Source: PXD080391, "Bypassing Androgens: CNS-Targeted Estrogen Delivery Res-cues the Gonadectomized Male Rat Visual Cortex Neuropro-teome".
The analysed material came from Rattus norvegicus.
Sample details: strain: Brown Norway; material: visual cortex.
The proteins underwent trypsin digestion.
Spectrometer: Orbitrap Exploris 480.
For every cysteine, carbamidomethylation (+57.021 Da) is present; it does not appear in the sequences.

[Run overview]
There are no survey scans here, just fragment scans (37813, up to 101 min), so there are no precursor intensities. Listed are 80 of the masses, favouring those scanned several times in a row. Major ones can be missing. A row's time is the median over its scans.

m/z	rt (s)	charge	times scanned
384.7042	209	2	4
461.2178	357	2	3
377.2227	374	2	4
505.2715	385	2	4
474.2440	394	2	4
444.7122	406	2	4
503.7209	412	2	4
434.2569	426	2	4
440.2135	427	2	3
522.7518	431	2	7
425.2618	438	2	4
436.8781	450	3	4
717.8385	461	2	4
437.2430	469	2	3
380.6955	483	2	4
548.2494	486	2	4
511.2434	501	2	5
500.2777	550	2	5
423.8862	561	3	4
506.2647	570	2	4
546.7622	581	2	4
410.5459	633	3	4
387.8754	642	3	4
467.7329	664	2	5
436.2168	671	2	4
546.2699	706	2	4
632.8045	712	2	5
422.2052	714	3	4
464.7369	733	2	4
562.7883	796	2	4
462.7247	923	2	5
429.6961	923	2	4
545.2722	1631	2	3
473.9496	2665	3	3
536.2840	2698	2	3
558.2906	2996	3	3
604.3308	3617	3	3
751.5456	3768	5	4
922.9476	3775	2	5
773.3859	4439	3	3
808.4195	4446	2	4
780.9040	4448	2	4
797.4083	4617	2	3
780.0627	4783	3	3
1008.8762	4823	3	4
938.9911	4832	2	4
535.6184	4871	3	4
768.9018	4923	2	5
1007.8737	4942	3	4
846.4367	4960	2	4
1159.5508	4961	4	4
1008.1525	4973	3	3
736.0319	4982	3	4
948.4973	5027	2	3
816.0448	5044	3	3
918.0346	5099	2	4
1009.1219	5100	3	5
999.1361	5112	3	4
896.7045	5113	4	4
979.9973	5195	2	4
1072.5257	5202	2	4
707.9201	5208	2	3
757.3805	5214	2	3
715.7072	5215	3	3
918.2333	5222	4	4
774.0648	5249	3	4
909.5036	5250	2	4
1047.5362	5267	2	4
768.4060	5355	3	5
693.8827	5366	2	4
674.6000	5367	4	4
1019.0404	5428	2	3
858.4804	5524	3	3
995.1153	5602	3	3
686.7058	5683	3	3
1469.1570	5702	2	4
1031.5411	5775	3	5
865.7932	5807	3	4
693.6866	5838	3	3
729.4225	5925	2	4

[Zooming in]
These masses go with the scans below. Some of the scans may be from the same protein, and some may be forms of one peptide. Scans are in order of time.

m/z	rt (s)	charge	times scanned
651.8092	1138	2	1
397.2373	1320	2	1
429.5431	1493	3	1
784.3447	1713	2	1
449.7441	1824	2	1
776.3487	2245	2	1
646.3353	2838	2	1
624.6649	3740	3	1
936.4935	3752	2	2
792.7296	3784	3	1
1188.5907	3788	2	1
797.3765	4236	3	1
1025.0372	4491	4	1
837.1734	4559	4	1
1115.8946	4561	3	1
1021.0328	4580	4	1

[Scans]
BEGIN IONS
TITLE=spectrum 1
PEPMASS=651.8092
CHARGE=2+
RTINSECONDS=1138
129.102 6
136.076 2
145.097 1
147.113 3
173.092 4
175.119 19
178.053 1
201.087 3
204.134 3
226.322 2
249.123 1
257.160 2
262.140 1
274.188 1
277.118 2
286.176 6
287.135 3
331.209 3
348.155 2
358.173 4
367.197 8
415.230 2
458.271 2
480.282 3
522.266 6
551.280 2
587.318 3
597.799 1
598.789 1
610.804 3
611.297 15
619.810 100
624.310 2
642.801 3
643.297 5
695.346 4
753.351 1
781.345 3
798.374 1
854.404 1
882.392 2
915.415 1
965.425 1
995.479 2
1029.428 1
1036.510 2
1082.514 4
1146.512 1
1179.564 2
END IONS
Likeliest peptide: RSYASSETM[Oxidation]VR
Estimated probability: 99%
From: Glial fibrillary acidic protein (Gfap, P47819)
Identified fragments: [(175.119, "y1"), (274.188, "y2"), (522.266, "y4"), (1146.512, "y10"), (781.345, "b7"), (882.392, "b8"), (1029.428, "b9"), (257.160, "y2-NH3"), (458.271, "y4-CH4SO"), (995.479, "y9-CH4SO"), (1082.514, "y10-CH4SO"), (965.425, "b9-CH4SO"), (753.351, "a7"), (854.404, "a8"), (619.810, "precursor-CH4SO++"), (642.801, "precursor-H2O++"), (643.297, "precursor-NH3++"), (136.076, "imm Y")]

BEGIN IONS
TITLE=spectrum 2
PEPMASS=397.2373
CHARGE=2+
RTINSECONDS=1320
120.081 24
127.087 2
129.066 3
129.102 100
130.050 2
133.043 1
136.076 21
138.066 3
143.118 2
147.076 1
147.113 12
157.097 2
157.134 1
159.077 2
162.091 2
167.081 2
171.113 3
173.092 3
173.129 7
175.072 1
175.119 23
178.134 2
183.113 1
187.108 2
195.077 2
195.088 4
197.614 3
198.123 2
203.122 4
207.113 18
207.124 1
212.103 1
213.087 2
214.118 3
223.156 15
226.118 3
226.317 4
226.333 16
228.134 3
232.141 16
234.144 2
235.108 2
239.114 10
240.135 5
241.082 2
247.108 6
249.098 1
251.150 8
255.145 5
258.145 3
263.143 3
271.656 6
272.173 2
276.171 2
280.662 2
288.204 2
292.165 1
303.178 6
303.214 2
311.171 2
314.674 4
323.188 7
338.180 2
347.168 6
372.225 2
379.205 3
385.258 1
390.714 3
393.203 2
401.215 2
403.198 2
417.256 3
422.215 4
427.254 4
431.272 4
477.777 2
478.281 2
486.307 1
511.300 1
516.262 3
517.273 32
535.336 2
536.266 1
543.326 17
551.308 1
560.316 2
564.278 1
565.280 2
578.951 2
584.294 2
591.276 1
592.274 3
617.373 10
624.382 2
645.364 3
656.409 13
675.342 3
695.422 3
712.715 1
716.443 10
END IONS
Likeliest peptide: HLGTIPR
Estimated probability: 99%
From: Glial fibrillary acidic protein (Gfap, P47819)
Identified fragments: [(175.119, "y1"), (272.173, "y2"), (385.258, "y3"), (486.307, "y4"), (543.326, "y5"), (656.409, "y6"), (251.150, "b2"), (255.145, "y2-NH3"), (223.156, "a2")]

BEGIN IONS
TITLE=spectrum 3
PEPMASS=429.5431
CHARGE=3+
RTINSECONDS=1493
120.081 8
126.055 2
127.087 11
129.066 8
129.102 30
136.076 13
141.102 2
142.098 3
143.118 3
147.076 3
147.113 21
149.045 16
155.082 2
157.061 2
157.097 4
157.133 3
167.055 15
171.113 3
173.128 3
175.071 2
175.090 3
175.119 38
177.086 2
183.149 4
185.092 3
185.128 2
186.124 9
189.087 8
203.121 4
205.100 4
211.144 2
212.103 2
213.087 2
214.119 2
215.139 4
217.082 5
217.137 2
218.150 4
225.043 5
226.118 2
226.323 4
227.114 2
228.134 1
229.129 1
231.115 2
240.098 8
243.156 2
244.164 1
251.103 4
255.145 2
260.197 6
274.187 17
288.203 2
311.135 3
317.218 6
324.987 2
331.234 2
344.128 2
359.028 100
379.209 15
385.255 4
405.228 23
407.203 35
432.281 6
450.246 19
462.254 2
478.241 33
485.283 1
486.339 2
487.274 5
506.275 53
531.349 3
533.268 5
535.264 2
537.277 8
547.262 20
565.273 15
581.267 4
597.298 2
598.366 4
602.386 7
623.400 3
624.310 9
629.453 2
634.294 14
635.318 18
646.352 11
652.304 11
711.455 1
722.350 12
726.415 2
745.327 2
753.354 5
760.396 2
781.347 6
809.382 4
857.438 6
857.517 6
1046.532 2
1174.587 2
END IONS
Relative to scan 1, the neutral mass is about 16.00 Da lighter. The peaks in common include that scan's b7, y1 and y2. Shifted by that mass: scan 1's y4 to 506.275.
Likeliest peptide: RSYASSETMVR
Estimated probability: 99%
From: Glial fibrillary acidic protein (Gfap, P47819)
Identified fragments: [(175.119, "y1"), (274.187, "y2"), (405.228, "y3"), (506.275, "y4"), (635.318, "y5"), (722.350, "y6"), (809.382, "y7"), (407.203, "b3"), (478.241, "b4"), (565.273, "b5"), (652.304, "b6"), (781.347, "b7"), (227.114, "b2-NH3"), (547.262, "b5-H2O"), (634.294, "b6-H2O"), (379.209, "a3"), (450.246, "a4"), (537.277, "a5"), (624.310, "a6"), (753.354, "a7"), (147.076, "internal-SS-CO"), (157.061, "internal-SS-H2O"), (175.071, "internal-SS"), (189.087, "internal-SE-CO"), (203.121, "internal-MV-CO"), (217.082, "internal-SE"), (231.115, "internal-MV"), (251.103, "internal-SY"), (136.076, "imm Y")]
Likely co-fragmented peptide: EQAVTLAK/2 at m/z 430.25, with y1 147.113, y2 218.150, y3 331.234, y4 432.281, y5 531.349, y6 602.386

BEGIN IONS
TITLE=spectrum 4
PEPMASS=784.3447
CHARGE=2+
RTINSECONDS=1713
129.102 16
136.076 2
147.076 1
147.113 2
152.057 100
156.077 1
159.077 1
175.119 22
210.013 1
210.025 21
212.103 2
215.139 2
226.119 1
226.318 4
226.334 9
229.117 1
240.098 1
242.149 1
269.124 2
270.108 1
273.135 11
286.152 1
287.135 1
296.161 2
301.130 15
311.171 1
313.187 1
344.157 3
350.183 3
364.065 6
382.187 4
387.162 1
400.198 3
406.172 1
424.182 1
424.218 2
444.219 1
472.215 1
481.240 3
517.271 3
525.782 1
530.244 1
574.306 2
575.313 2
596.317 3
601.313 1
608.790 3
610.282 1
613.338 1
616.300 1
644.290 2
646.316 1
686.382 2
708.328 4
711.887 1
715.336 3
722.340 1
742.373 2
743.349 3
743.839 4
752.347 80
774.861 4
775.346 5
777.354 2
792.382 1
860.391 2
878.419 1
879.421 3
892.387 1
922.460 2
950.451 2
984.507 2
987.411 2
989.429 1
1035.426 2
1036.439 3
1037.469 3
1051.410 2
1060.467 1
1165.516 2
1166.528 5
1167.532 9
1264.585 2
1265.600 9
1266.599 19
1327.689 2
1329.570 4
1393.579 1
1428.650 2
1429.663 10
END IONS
Likeliest peptide: ASERAEMM[Oxidation]ELNDR
Estimated probability: 60%
Runners-up: ASERAEM[Oxidation]MELNDR, probability 25%
The doubt is over which residue is modified.
From: Glial fibrillary acidic protein (Gfap, P47819)
Identified fragments for the first candidate: [(175.119, "y1"), (517.271, "y4"), (646.316, "y5"), (159.077, "b2"), (444.219, "b4"), (644.290, "b6"), (775.346, "b7"), (1051.410, "b9"), (1393.579, "b12"), (387.162, "y3-NH3"), (860.391, "y7-CH4SO"), (989.429, "y8-CH4SO"), (1035.426, "y8-H2O"), (1060.467, "y9-CH4SO"), (270.108, "b3-H2O"), (1329.570, "b12-CH4SO"), (752.347, "precursor-CH4SO++")]

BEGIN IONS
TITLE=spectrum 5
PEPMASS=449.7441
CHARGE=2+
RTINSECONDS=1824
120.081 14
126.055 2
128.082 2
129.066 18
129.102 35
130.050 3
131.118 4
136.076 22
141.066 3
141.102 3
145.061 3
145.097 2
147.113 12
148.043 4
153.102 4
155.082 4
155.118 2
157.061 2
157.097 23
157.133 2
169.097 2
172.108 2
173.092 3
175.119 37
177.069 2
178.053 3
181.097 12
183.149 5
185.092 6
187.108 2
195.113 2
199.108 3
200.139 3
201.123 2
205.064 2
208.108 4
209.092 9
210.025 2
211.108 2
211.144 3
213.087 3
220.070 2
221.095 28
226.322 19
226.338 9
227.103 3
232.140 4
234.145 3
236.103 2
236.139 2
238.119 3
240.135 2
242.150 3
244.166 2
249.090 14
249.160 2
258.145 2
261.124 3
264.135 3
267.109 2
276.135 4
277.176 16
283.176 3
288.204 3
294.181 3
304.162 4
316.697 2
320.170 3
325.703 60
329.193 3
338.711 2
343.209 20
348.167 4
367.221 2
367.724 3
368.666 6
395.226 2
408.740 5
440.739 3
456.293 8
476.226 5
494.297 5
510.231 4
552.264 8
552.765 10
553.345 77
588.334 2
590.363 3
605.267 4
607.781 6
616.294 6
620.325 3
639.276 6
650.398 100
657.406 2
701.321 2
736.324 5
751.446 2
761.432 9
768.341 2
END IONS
Likeliest peptide: M[Oxidation]TPPLPAR
Estimated probability: 99%
From: Glial fibrillary acidic protein (Gfap, P47819)
Identified fragments: [(175.119, "y1"), (343.209, "y3"), (456.293, "y4"), (553.345, "y5"), (277.176, "y5++"), (650.398, "y6"), (325.703, "y6++"), (751.446, "y7"), (249.090, "b2"), (367.221, "y7-H2O++"), (185.092, "b2-CH4SO"), (221.095, "a2"), (440.739, "precursor-H2O++"), (141.102, "internal-PA-CO"), (169.097, "internal-PA"), (181.097, "internal-TP-H2O"), (183.149, "internal-PL-CO"), (195.113, "internal-PP"), (199.108, "internal-TP"), (211.144, "internal-PL")]

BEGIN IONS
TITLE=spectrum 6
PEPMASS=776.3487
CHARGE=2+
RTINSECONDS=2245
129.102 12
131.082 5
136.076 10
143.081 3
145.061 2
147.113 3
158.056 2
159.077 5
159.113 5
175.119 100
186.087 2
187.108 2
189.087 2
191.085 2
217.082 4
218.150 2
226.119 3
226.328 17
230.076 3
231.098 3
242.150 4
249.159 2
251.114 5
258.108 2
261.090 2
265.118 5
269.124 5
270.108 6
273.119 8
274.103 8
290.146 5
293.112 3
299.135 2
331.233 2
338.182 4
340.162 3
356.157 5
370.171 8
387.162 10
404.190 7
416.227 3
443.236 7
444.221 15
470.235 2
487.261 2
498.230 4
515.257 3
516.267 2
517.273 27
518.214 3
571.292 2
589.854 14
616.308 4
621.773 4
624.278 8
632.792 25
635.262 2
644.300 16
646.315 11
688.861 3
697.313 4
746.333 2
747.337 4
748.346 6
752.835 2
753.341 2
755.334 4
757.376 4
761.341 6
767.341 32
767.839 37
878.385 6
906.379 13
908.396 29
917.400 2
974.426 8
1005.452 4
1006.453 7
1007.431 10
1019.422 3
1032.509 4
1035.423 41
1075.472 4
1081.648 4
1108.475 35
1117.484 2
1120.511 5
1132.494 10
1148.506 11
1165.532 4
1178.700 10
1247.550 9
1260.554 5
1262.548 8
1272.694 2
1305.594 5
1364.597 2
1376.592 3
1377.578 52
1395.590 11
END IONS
Likeliest peptide: ASERAEMMELNDR
Estimated probability: 99%
From: Glial fibrillary acidic protein (Gfap, P47819)
Identified fragments: [(175.119, "y1"), (290.146, "y2"), (404.190, "y3"), (517.273, "y4"), (646.315, "y5"), (908.396, "y7"), (1108.475, "y9"), (632.792, "y10++"), (697.313, "y11++"), (159.077, "b2"), (444.221, "b4"), (515.257, "b5"), (644.300, "b6"), (906.379, "b8"), (1035.423, "b9"), (518.214, "b9++"), (1148.506, "b10"), (1262.548, "b11"), (1377.578, "b12"), (273.119, "y2-NH3"), (387.162, "y3-NH3"), (1019.422, "y8-H2O"), (1247.550, "y10-NH3"), (624.278, "y10-NH3++"), (1376.592, "y11-NH3"), (270.108, "b3-H2O"), (498.230, "b5-NH3"), (131.082, "a2"), (416.227, "a4"), (487.261, "a5"), (616.308, "a6"), (878.385, "a8"), (1007.431, "a9"), (1120.511, "a10"), (767.341, "precursor-H2O++"), (767.839, "precursor-NH3++"), (189.087, "internal-SE-CO"), (217.082, "internal-SE"), (230.076, "internal-ND"), (261.090, "internal-EM")]
Likely co-fragmented peptide: YEQGTGCWQGPNR/2 at m/z 776.83, with b2 293.112, y4 443.236, y5 571.292, y6 757.376, y7 917.400, y8 974.426, y9 1075.472, y10 1132.494, y11 1260.554

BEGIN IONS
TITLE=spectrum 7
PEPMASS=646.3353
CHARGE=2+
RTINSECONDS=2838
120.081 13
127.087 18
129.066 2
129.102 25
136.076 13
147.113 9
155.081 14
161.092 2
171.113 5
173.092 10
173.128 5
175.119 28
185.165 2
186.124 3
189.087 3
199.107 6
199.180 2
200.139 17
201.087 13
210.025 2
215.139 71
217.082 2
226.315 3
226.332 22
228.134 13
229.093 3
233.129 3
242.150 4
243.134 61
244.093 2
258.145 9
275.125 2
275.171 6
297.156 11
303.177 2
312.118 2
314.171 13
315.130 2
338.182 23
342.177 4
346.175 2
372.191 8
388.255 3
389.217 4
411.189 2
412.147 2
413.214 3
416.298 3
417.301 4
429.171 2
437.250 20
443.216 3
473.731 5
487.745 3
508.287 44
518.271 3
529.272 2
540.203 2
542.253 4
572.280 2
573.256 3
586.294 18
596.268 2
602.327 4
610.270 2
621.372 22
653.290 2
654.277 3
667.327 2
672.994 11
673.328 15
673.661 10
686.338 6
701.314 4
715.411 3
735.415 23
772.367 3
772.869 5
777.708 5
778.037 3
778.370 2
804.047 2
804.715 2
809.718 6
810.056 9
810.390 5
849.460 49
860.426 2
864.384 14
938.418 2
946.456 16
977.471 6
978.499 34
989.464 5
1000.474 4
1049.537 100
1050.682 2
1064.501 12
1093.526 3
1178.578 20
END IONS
Likeliest peptide: LEAENNLAVYR
Estimated probability: 99%
From: Glial fibrillary acidic protein (Gfap, P47819)
Identified fragments: [(175.119, "y1"), (338.182, "y2"), (437.250, "y3"), (508.287, "y4"), (621.372, "y5"), (735.415, "y6"), (849.460, "y7"), (978.499, "y8"), (1049.537, "y9"), (1178.578, "y10"), (243.134, "b2"), (314.171, "b3"), (443.216, "b4"), (653.290, "b6-H2O"), (654.277, "b6-NH3"), (215.139, "a2"), (171.113, "internal-AV"), (173.092, "internal-EA-CO"), (200.139, "internal-NL-CO"), (201.087, "internal-EA"), (228.134, "internal-NL"), (229.093, "internal-NN"), (244.093, "internal-EN"), (315.130, "internal-AEN"), (342.177, "internal-NNL"), (413.214, "internal-NNLA"), (429.171, "internal-AENN"), (136.076, "imm Y")]

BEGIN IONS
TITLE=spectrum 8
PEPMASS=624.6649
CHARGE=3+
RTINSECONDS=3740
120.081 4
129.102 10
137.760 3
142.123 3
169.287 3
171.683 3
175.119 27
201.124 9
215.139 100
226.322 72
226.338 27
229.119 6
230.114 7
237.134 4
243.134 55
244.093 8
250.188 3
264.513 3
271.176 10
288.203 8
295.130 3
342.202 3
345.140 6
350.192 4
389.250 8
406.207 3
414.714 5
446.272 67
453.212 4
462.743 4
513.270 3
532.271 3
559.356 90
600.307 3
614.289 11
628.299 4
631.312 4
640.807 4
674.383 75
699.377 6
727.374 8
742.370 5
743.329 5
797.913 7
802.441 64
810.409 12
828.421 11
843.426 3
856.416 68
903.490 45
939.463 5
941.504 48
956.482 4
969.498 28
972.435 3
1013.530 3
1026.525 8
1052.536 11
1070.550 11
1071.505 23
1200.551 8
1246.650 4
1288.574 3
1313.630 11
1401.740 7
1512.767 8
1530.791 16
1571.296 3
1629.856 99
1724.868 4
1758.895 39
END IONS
Likeliest peptide: LEVERDNLTQDLGTLR
Estimated probability: 99%
From: Glial fibrillary acidic protein (Gfap, P47819)
Identified fragments: [(175.119, "y1"), (288.203, "y2"), (389.250, "y3"), (446.272, "y4"), (559.356, "y5"), (674.383, "y6"), (802.441, "y7"), (903.490, "y8"), (1401.740, "y12"), (1530.791, "y13"), (1629.856, "y14"), (1758.895, "y15"), (243.134, "b2"), (342.202, "b3"), (742.370, "b6"), (856.416, "b7"), (969.498, "b8"), (1070.550, "b9"), (1313.630, "b11"), (271.176, "y2-NH3"), (1512.767, "y13-H2O"), (1052.536, "b9-H2O"), (215.139, "a2"), (828.421, "a7"), (941.504, "a8"), (201.124, "internal-EV-CO"), (229.119, "internal-EV"), (230.114, "internal-TQ"), (244.093, "internal-QD"), (345.140, "internal-TQD")]

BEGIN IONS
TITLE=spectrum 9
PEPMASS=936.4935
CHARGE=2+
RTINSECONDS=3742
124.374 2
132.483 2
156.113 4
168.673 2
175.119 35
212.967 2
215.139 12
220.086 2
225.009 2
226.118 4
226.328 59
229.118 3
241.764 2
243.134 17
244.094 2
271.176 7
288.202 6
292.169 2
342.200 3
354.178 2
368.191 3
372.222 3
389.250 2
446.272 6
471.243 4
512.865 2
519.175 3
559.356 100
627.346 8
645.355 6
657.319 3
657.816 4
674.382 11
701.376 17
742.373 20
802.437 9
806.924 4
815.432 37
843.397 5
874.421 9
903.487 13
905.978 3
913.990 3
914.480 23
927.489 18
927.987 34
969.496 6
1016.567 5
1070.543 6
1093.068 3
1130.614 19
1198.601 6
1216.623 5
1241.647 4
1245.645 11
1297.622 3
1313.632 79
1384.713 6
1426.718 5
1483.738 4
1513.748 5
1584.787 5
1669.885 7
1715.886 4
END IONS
Same neutral mass as scan 8, at another charge and at about the same time. Shared peaks include scan 8's y1, y2, y3, y4, y5, y6, y7 and y8.
Likeliest peptide: LEVERDNLTQDLGTLR
Estimated probability: 99%
From: Glial fibrillary acidic protein (Gfap, P47819)
Identified fragments: [(175.119, "y1"), (288.202, "y2"), (389.250, "y3"), (446.272, "y4"), (559.356, "y5"), (674.382, "y6"), (802.437, "y7"), (903.487, "y8"), (1016.567, "y9"), (1130.614, "y10"), (1245.645, "y11"), (701.376, "y12++"), (815.432, "y14++"), (243.134, "b2"), (342.200, "b3"), (471.243, "b4"), (627.346, "b5"), (742.373, "b6"), (969.496, "b8"), (1070.543, "b9"), (1198.601, "b10"), (1313.632, "b11"), (657.319, "b11++"), (1426.718, "b12"), (1483.738, "b13"), (1584.787, "b14"), (271.176, "y2-NH3"), (372.222, "y3-NH3"), (1384.713, "y12-NH3"), (1513.748, "y13-NH3"), (806.924, "y14-NH3++"), (215.139, "a2"), (927.489, "precursor-H2O++"), (927.987, "precursor-NH3++"), (229.118, "internal-EV"), (244.094, "internal-QD"), (657.816, "b11++ iso1")]

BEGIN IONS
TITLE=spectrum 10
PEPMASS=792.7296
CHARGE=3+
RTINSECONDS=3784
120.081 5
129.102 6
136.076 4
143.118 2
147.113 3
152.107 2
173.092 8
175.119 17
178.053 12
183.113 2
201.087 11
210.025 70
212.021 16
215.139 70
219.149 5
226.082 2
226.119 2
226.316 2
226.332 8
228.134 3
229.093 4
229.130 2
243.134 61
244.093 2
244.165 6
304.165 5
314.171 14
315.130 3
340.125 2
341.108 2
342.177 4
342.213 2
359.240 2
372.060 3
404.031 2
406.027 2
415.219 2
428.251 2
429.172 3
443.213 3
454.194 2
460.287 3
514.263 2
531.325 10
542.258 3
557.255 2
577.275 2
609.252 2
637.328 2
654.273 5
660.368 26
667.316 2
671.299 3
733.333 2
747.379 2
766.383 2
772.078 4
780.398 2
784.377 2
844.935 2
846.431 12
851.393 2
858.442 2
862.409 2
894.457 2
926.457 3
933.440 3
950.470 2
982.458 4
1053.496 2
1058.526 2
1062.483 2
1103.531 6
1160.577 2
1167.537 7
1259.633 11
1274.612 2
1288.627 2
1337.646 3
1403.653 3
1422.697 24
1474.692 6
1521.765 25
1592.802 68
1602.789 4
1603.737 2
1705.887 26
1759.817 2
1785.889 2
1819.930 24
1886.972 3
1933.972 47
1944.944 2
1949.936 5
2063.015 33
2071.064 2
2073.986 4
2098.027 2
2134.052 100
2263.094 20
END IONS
Relative to scan 7, the neutral mass is about 1084.51 Da heavier. Shared peaks include scan 7's b2, b3, b4 and y1. Moved by the same mass: that scan's y2 to 1422.697 (y12 here), y3 to 1521.765 (y13 here), y4 to 1592.802 (y14 here), y5 to 1705.887 (y15 here), y6 to 1819.930 (y16 here).
Likeliest peptide: LEAENNLAVYRQEADEATLAR
Estimated probability: 99%
From: Glial fibrillary acidic protein (Gfap, P47819)
Identified fragments: [(175.119, "y1"), (359.240, "y3"), (460.287, "y4"), (531.325, "y5"), (660.368, "y6"), (846.431, "y8"), (1103.531, "y10"), (1259.633, "y11"), (1422.697, "y12"), (1521.765, "y13"), (1592.802, "y14"), (1705.887, "y15"), (1819.930, "y16"), (1933.972, "y17"), (2063.015, "y18"), (2134.052, "y19"), (2263.094, "y20"), (243.134, "b2"), (314.171, "b3"), (443.213, "b4"), (557.255, "b5"), (671.299, "b6"), (784.377, "b7"), (637.328, "b11++"), (229.130, "y2-NH3"), (342.213, "y3-NH3"), (844.935, "y15-NH3++"), (1058.526, "y19-H2O++"), (654.273, "b6-NH3"), (215.139, "a2"), (415.219, "a4"), (173.092, "internal-AT"), (201.087, "internal-EA"), (226.082, "internal-EN-H2O"), (228.134, "internal-NL"), (229.093, "internal-NN"), (244.093, "internal-EN"), (315.130, "internal-AEN"), (342.177, "internal-NNL"), (429.172, "internal-AENN"), (577.275, "internal-YRQE"), (136.076, "imm Y")]

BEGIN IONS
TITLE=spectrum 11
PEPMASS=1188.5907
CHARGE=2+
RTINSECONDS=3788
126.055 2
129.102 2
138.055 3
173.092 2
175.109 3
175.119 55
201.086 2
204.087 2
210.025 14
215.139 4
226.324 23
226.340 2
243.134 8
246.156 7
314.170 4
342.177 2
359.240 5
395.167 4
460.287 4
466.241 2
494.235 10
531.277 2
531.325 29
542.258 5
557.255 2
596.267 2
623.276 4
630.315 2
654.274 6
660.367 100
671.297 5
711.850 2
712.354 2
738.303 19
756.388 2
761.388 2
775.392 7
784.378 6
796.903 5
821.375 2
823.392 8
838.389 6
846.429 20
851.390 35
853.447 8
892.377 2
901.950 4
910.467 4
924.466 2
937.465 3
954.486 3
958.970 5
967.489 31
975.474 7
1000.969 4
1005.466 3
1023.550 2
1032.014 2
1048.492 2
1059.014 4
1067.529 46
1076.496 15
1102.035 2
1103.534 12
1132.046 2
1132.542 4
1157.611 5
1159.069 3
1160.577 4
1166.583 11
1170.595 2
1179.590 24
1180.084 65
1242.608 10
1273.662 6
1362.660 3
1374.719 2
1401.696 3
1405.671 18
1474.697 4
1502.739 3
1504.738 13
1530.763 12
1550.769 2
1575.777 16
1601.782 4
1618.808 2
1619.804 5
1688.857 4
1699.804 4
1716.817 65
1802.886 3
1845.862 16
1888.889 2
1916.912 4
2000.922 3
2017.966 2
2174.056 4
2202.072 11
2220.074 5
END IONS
Same neutral mass as scan 10, in a different charge state and at about the same time. The peaks in common include that scan's b7, y1, y3, y4, y5, y6, y8 and y10.
Likeliest peptide: LEAENNLAVYRQEADEATLAR
Estimated probability: 99%
From: Glial fibrillary acidic protein (Gfap, P47819)
Identified fragments: [(175.119, "y1"), (246.156, "y2"), (359.240, "y3"), (460.287, "y4"), (531.325, "y5"), (660.367, "y6"), (775.392, "y7"), (846.429, "y8"), (975.474, "y9"), (1103.534, "y10"), (630.315, "y11++"), (711.850, "y12++"), (761.388, "y13++"), (796.903, "y14++"), (853.447, "y15++"), (910.467, "y16++"), (967.489, "y17++"), (1032.014, "y18++"), (1067.529, "y19++"), (1132.046, "y20++"), (243.134, "b2"), (314.170, "b3"), (557.255, "b5"), (671.297, "b6"), (784.378, "b7"), (954.486, "b9"), (1273.662, "b11"), (1401.696, "b12"), (1530.763, "b13"), (1601.782, "b14"), (1716.817, "b15"), (1845.862, "b16"), (1916.912, "b17"), (2017.966, "b18"), (2202.072, "b20"), (1242.608, "y11-NH3"), (1405.671, "y12-NH3"), (1504.738, "y13-NH3"), (1575.777, "y14-NH3"), (1688.857, "y15-NH3"), (1802.886, "y16-NH3"), (901.950, "y16-NH3++"), (1059.014, "y19-NH3++"), (654.274, "b6-NH3"), (838.389, "b8-NH3"), (937.465, "b9-NH3"), (1699.804, "b15-NH3"), (2000.922, "b18-NH3"), (1000.969, "b18-NH3++"), (215.139, "a2"), (756.388, "a7"), (1179.590, "precursor-H2O++"), (1180.084, "precursor-NH3++"), (173.092, "internal-AT"), (201.086, "internal-EA"), (342.177, "internal-NNL"), (712.354, "y12++ iso1"), (1132.542, "y20++ iso1")]

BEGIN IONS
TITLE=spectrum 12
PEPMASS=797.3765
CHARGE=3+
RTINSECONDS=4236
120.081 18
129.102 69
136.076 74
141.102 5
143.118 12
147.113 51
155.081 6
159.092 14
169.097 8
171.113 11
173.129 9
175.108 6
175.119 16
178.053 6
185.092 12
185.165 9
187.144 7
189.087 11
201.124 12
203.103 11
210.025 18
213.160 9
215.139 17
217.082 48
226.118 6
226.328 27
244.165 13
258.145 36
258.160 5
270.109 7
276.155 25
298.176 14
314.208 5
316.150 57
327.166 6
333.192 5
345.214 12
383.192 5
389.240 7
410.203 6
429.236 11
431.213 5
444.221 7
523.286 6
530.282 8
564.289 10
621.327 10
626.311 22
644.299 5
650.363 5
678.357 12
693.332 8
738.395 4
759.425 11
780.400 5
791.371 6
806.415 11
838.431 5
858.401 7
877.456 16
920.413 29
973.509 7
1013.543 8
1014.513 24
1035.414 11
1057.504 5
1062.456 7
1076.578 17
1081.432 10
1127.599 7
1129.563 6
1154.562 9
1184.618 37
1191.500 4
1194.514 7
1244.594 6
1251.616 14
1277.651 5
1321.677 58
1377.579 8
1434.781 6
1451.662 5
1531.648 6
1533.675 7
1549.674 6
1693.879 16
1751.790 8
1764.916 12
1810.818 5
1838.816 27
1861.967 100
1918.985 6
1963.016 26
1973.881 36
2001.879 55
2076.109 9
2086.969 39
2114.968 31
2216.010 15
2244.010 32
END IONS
Against scan 6, the neutral mass is about 838.42 Da heavier. Shared peaks include that scan's b4, b6 and b12. Moved by the same mass: scan 6's y1 to 1013.543 (y8 here).
Likeliest peptide: ASERAEMMELNDRFASYIEK
Estimated probability: 99%
From: Glial fibrillary acidic protein (Gfap, P47819)
Identified fragments: [(147.113, "y1"), (276.155, "y2"), (389.240, "y3"), (1013.543, "y8"), (678.357, "y11++"), (444.221, "b4"), (644.299, "b6"), (1377.579, "b12"), (1533.675, "b13"), (1751.790, "b15"), (1838.816, "b16"), (2001.879, "b17"), (2114.968, "b18"), (2244.010, "b19"), (129.102, "y1-H2O"), (258.145, "y2-H2O"), (621.327, "y5-H2O"), (270.109, "b3-H2O"), (1810.818, "a16"), (1973.881, "a17"), (2086.969, "a18"), (2216.010, "a19"), (791.371, "precursor-H2O+++"), (120.081, "imm F"), (136.076, "imm Y")]
Likely co-fragmented peptide: TDVLTPAGTTIHGLHALEQGGFR/3 at m/z 797.75, with y1 175.119, b2 217.082, b3 316.150, b4 429.236, b5 530.282, y5 564.289, y6 693.332, y7 806.415, y8 877.456, y9 1014.513, y10 1127.599, y11 1184.618, y12 1321.677, y16 1693.879, y17 1764.916, y18 1861.967, y19 1963.016, y20 2076.109

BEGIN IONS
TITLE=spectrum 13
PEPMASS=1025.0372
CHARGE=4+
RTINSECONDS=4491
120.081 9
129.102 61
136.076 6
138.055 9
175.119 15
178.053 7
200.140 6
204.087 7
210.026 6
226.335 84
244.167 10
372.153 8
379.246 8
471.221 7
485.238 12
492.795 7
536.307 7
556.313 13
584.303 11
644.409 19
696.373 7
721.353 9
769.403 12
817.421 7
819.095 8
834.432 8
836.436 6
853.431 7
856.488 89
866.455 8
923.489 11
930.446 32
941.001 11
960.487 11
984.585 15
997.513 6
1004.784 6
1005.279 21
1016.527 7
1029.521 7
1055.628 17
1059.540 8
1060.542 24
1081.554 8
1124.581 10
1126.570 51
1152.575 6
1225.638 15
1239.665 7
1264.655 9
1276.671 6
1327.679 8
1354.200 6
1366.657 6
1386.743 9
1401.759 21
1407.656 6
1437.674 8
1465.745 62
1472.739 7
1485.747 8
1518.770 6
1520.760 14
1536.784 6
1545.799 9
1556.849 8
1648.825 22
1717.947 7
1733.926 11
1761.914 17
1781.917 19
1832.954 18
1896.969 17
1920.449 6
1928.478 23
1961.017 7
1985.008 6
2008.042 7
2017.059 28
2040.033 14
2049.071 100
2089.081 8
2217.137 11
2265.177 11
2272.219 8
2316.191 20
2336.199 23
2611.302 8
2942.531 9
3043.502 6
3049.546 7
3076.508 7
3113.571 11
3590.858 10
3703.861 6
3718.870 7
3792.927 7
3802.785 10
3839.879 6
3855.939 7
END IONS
Likeliest peptide: KIHEEEVRELQEQLAQQQVHVEM[Oxidation]DVAKPDLTAALR
Estimated probability: 99%
From: Glial fibrillary acidic protein (Gfap, P47819)
Identified fragments: [(175.119, "y1"), (644.409, "y6"), (856.488, "y8"), (984.585, "y9"), (492.795, "y9++"), (1055.628, "y10"), (1545.799, "y14"), (1781.917, "y16"), (941.001, "y17++"), (2265.177, "y20"), (2336.199, "y21"), (3718.870, "y32"), (3855.939, "y33"), (1928.478, "y33++"), (1985.008, "y34++"), (379.246, "b3"), (696.373, "b11++"), (1520.760, "b12"), (1648.825, "b13"), (1761.914, "b14"), (1832.954, "b15"), (1961.017, "b16"), (2089.081, "b17"), (2217.137, "b18"), (2316.191, "b19"), (1276.671, "b21++"), (3113.571, "b26"), (1060.542, "y19-NH3++"), (1124.581, "y20-NH3++"), (2272.219, "y21-CH4SO"), (1465.745, "y26-NH3++"), (3049.546, "b26-CH4SO"), (3792.927, "b33-NH3"), (1896.969, "b33-NH3++"), (1733.926, "a14"), (2049.071, "precursor++")]

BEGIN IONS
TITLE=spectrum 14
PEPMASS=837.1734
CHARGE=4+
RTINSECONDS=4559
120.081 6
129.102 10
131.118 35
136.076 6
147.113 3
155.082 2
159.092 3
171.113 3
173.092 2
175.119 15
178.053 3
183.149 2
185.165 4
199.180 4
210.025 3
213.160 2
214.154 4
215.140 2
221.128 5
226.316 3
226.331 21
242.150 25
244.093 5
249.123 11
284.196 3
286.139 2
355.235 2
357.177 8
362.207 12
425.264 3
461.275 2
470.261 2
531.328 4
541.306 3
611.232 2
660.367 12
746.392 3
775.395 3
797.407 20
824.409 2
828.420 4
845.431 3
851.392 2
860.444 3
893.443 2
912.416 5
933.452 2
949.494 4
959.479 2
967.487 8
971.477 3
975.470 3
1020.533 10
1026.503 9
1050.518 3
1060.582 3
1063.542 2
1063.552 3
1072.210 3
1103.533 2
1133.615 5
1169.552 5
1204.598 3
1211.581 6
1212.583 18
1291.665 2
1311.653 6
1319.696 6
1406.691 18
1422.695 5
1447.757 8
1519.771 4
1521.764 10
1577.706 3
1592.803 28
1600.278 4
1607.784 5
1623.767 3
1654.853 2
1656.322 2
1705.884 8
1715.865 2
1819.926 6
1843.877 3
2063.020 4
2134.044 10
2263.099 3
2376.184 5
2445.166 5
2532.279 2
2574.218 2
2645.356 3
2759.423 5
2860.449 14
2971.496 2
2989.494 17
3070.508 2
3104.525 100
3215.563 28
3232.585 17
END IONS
Compared with scan 10, this peptide measures about 969.50 Da heavier. The peaks in common include that scan's y12, y13, y14, y15, y16, y18, y19 and y20.
Likeliest peptide: LQDETNLRLEAENNLAVYRQEADEATLAR
Estimated probability: 99%
From: Glial fibrillary acidic protein (Gfap, P47819)
Identified fragments: [(175.119, "y1"), (531.328, "y5"), (660.367, "y6"), (775.395, "y7"), (975.470, "y9"), (1103.533, "y10"), (1422.695, "y12"), (1521.764, "y13"), (1592.803, "y14"), (1705.884, "y15"), (1819.926, "y16"), (967.487, "y17++"), (2063.020, "y18"), (2134.044, "y19"), (2263.099, "y20"), (2376.184, "y21"), (2532.279, "y22"), (2645.356, "y23"), (2759.423, "y24"), (2860.449, "y25"), (2989.494, "y26"), (3104.525, "y27"), (3232.585, "y28"), (242.150, "b2"), (357.177, "b3"), (828.420, "y8-H2O"), (2971.496, "y26-H2O"), (3215.563, "y28-NH3"), (1607.784, "y28-H2O++"), (1623.767, "b14-NH3"), (214.154, "a2"), (155.082, "internal-AT-H2O"), (171.113, "internal-AV"), (173.092, "internal-AT"), (215.140, "internal-TL"), (244.093, "internal-QD"), (284.196, "internal-LAV"), (136.076, "imm Y")]
Likely co-fragmented peptide: TFLVWINEEDHLR/2 at m/z 836.43, with b2 249.123, b3 362.207, y3 425.264, b4 461.275, y7 912.416, y9 1211.581

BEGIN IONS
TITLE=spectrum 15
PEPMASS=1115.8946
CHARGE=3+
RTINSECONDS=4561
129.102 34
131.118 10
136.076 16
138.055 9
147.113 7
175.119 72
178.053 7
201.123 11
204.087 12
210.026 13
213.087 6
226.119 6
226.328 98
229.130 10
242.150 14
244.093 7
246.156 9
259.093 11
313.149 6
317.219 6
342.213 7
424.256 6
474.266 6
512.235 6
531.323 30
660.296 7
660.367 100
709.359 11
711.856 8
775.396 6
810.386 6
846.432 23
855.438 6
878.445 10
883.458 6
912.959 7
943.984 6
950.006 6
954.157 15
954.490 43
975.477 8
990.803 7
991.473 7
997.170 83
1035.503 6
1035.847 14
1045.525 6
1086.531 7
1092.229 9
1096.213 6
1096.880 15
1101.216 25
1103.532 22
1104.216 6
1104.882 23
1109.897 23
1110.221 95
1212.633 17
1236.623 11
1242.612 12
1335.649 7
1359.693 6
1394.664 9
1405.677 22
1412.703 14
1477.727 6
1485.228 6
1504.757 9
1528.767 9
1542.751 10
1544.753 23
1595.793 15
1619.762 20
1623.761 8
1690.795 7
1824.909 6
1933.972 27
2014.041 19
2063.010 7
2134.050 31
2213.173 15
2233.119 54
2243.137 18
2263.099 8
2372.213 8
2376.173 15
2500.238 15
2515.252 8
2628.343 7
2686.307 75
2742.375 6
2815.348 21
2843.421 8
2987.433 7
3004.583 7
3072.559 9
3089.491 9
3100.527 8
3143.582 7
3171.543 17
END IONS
Same neutral mass as scan 14, at another charge and at about the same time. Recurring here: scan 14's y6, y7, y9, y10, y18, y19, y20 and y21.
Likeliest peptide: LQDETNLRLEAENNLAVYRQEADEATLAR
Estimated probability: 99%
From: Glial fibrillary acidic protein (Gfap, P47819)
Identified fragments: [(175.119, "y1"), (246.156, "y2"), (531.323, "y5"), (660.367, "y6"), (775.396, "y7"), (846.432, "y8"), (975.477, "y9"), (1103.532, "y10"), (711.856, "y12++"), (1933.972, "y17"), (2063.010, "y18"), (2134.050, "y19"), (2263.099, "y20"), (2376.173, "y21"), (997.170, "y26+++"), (242.150, "b2"), (1412.703, "b12"), (1824.909, "b16"), (912.959, "b16++"), (2243.137, "b19"), (2500.238, "b21"), (2686.307, "b23"), (2815.348, "b24"), (2987.433, "b26"), (3100.527, "b27"), (3171.543, "b28"), (229.130, "y2-NH3"), (342.213, "y3-NH3"), (1242.612, "y11-NH3"), (1405.677, "y12-NH3"), (2515.252, "y22-NH3"), (2628.343, "y23-NH3"), (2742.375, "y24-NH3"), (2843.421, "y25-NH3"), (1623.761, "b14-NH3"), (1035.503, "b18-NH3++"), (1485.228, "b26-H2O++"), (1109.897, "precursor-H2O+++"), (1110.221, "precursor-NH3+++"), (244.093, "internal-QD"), (136.076, "imm Y")]

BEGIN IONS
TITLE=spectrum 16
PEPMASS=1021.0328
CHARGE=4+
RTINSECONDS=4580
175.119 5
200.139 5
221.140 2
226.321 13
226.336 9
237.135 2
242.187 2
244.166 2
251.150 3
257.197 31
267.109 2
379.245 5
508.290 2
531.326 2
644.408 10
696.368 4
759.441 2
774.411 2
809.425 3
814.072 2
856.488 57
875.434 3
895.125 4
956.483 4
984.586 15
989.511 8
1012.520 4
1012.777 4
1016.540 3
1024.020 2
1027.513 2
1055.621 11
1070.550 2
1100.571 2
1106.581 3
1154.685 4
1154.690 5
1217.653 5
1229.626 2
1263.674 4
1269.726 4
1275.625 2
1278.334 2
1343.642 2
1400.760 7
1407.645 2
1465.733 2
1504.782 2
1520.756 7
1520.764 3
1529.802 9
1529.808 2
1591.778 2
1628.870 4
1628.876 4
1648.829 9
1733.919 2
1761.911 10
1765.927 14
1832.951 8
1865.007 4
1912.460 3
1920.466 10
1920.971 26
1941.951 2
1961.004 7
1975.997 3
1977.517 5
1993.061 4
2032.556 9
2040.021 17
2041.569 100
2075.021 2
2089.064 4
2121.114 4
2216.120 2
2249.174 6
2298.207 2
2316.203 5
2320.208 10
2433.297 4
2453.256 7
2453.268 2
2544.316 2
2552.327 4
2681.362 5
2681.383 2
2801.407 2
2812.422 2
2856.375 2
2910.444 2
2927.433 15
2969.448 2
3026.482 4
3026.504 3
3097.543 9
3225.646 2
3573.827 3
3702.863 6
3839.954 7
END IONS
Against scan 13, the neutral mass is about 16.02 Da lighter. Recurring here: scan 13's b16, b17, b19, y1, y6, y8, y9 and y10. Shifted by that mass: scan 13's b26 to 3097.543, y14 to 1529.802, y16 to 1765.927, y20 to 2249.174, y21 to 2320.208.
Likeliest peptide: KIHEEEVRELQEQLAQQQVHVEMDVAKPDLTAALR
Estimated probability: 99%
From: Glial fibrillary acidic protein (Gfap, P47819)
Identified fragments: [(175.119, "y1"), (531.326, "y5"), (644.408, "y6"), (759.441, "y7"), (856.488, "y8"), (984.586, "y9"), (1055.621, "y10"), (1154.690, "y11"), (1269.726, "y12"), (1400.760, "y13"), (1529.802, "y14"), (1628.870, "y15"), (1765.927, "y16"), (1865.007, "y17"), (1993.061, "y18"), (2121.114, "y19"), (2249.174, "y20"), (2320.208, "y21"), (2433.297, "y22"), (3573.827, "y31"), (3702.863, "y32"), (3839.954, "y33"), (1920.466, "y33++"), (242.187, "b2"), (379.245, "b3"), (508.290, "b4"), (1263.674, "b10"), (696.368, "b11++"), (1520.764, "b12"), (1648.829, "b13"), (1761.911, "b14"), (1832.951, "b15"), (1961.004, "b16"), (2089.064, "b17"), (2316.203, "b19"), (2453.256, "b20"), (2552.327, "b21"), (2681.362, "b22"), (2812.422, "b23"), (2927.433, "b24"), (3026.504, "b25"), (3097.543, "b26"), (3225.646, "b27"), (2544.316, "y23-NH3"), (2801.407, "y25-NH3"), (2298.207, "b19-H2O"), (1733.919, "a14"), (1016.540, "precursor-H2O++++"), (200.139, "internal-AK"), (237.135, "internal-VH"), (251.150, "internal-IH"), (267.109, "internal-HE"), (1920.971, "y33++ iso1")]

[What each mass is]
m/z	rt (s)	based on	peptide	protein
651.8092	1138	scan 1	RSYASSETM[Oxidation]VR	Gfap
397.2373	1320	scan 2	HLGTIPR	Gfap
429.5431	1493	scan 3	RSYASSETMVR	Gfap
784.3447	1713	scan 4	ASERAEMM[Oxidation]ELNDR (site uncertain)	Gfap
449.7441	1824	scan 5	M[Oxidation]TPPLPAR	Gfap
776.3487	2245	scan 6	ASERAEMMELNDR	Gfap
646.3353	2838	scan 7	LEAENNLAVYR	Gfap
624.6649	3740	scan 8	LEVERDNLTQDLGTLR	Gfap
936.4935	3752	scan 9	LEVERDNLTQDLGTLR	Gfap
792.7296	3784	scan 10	LEAENNLAVYRQEADEATLAR	Gfap
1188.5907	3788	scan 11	LEAENNLAVYRQEADEATLAR	Gfap
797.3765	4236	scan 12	ASERAEMMELNDRFASYIEK	Gfap
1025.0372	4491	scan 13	KIHEEEVRELQEQLAQQQVHVEM[Oxidation]DVAKPDLTAALR	Gfap
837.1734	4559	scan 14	LQDETNLRLEAENNLAVYRQEADEATLAR	Gfap
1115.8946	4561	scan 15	LQDETNLRLEAENNLAVYRQEADEATLAR	Gfap
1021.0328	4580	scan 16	KIHEEEVRELQEQLAQQQVHVEMDVAKPDLTAALR	Gfap

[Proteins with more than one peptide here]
- Scans 1, 2, 3, 4, 5, 6, 7, 8, 9, 10, 11, 12, 13, 14, 15 and 16: 10 peptides of Glial fibrillary acidic protein (Gfap, P47819). These scans cover residues 11-21, 28-34, 40-47, 65-84, 135-150, 153-181 and 200-234 of its 430 residues.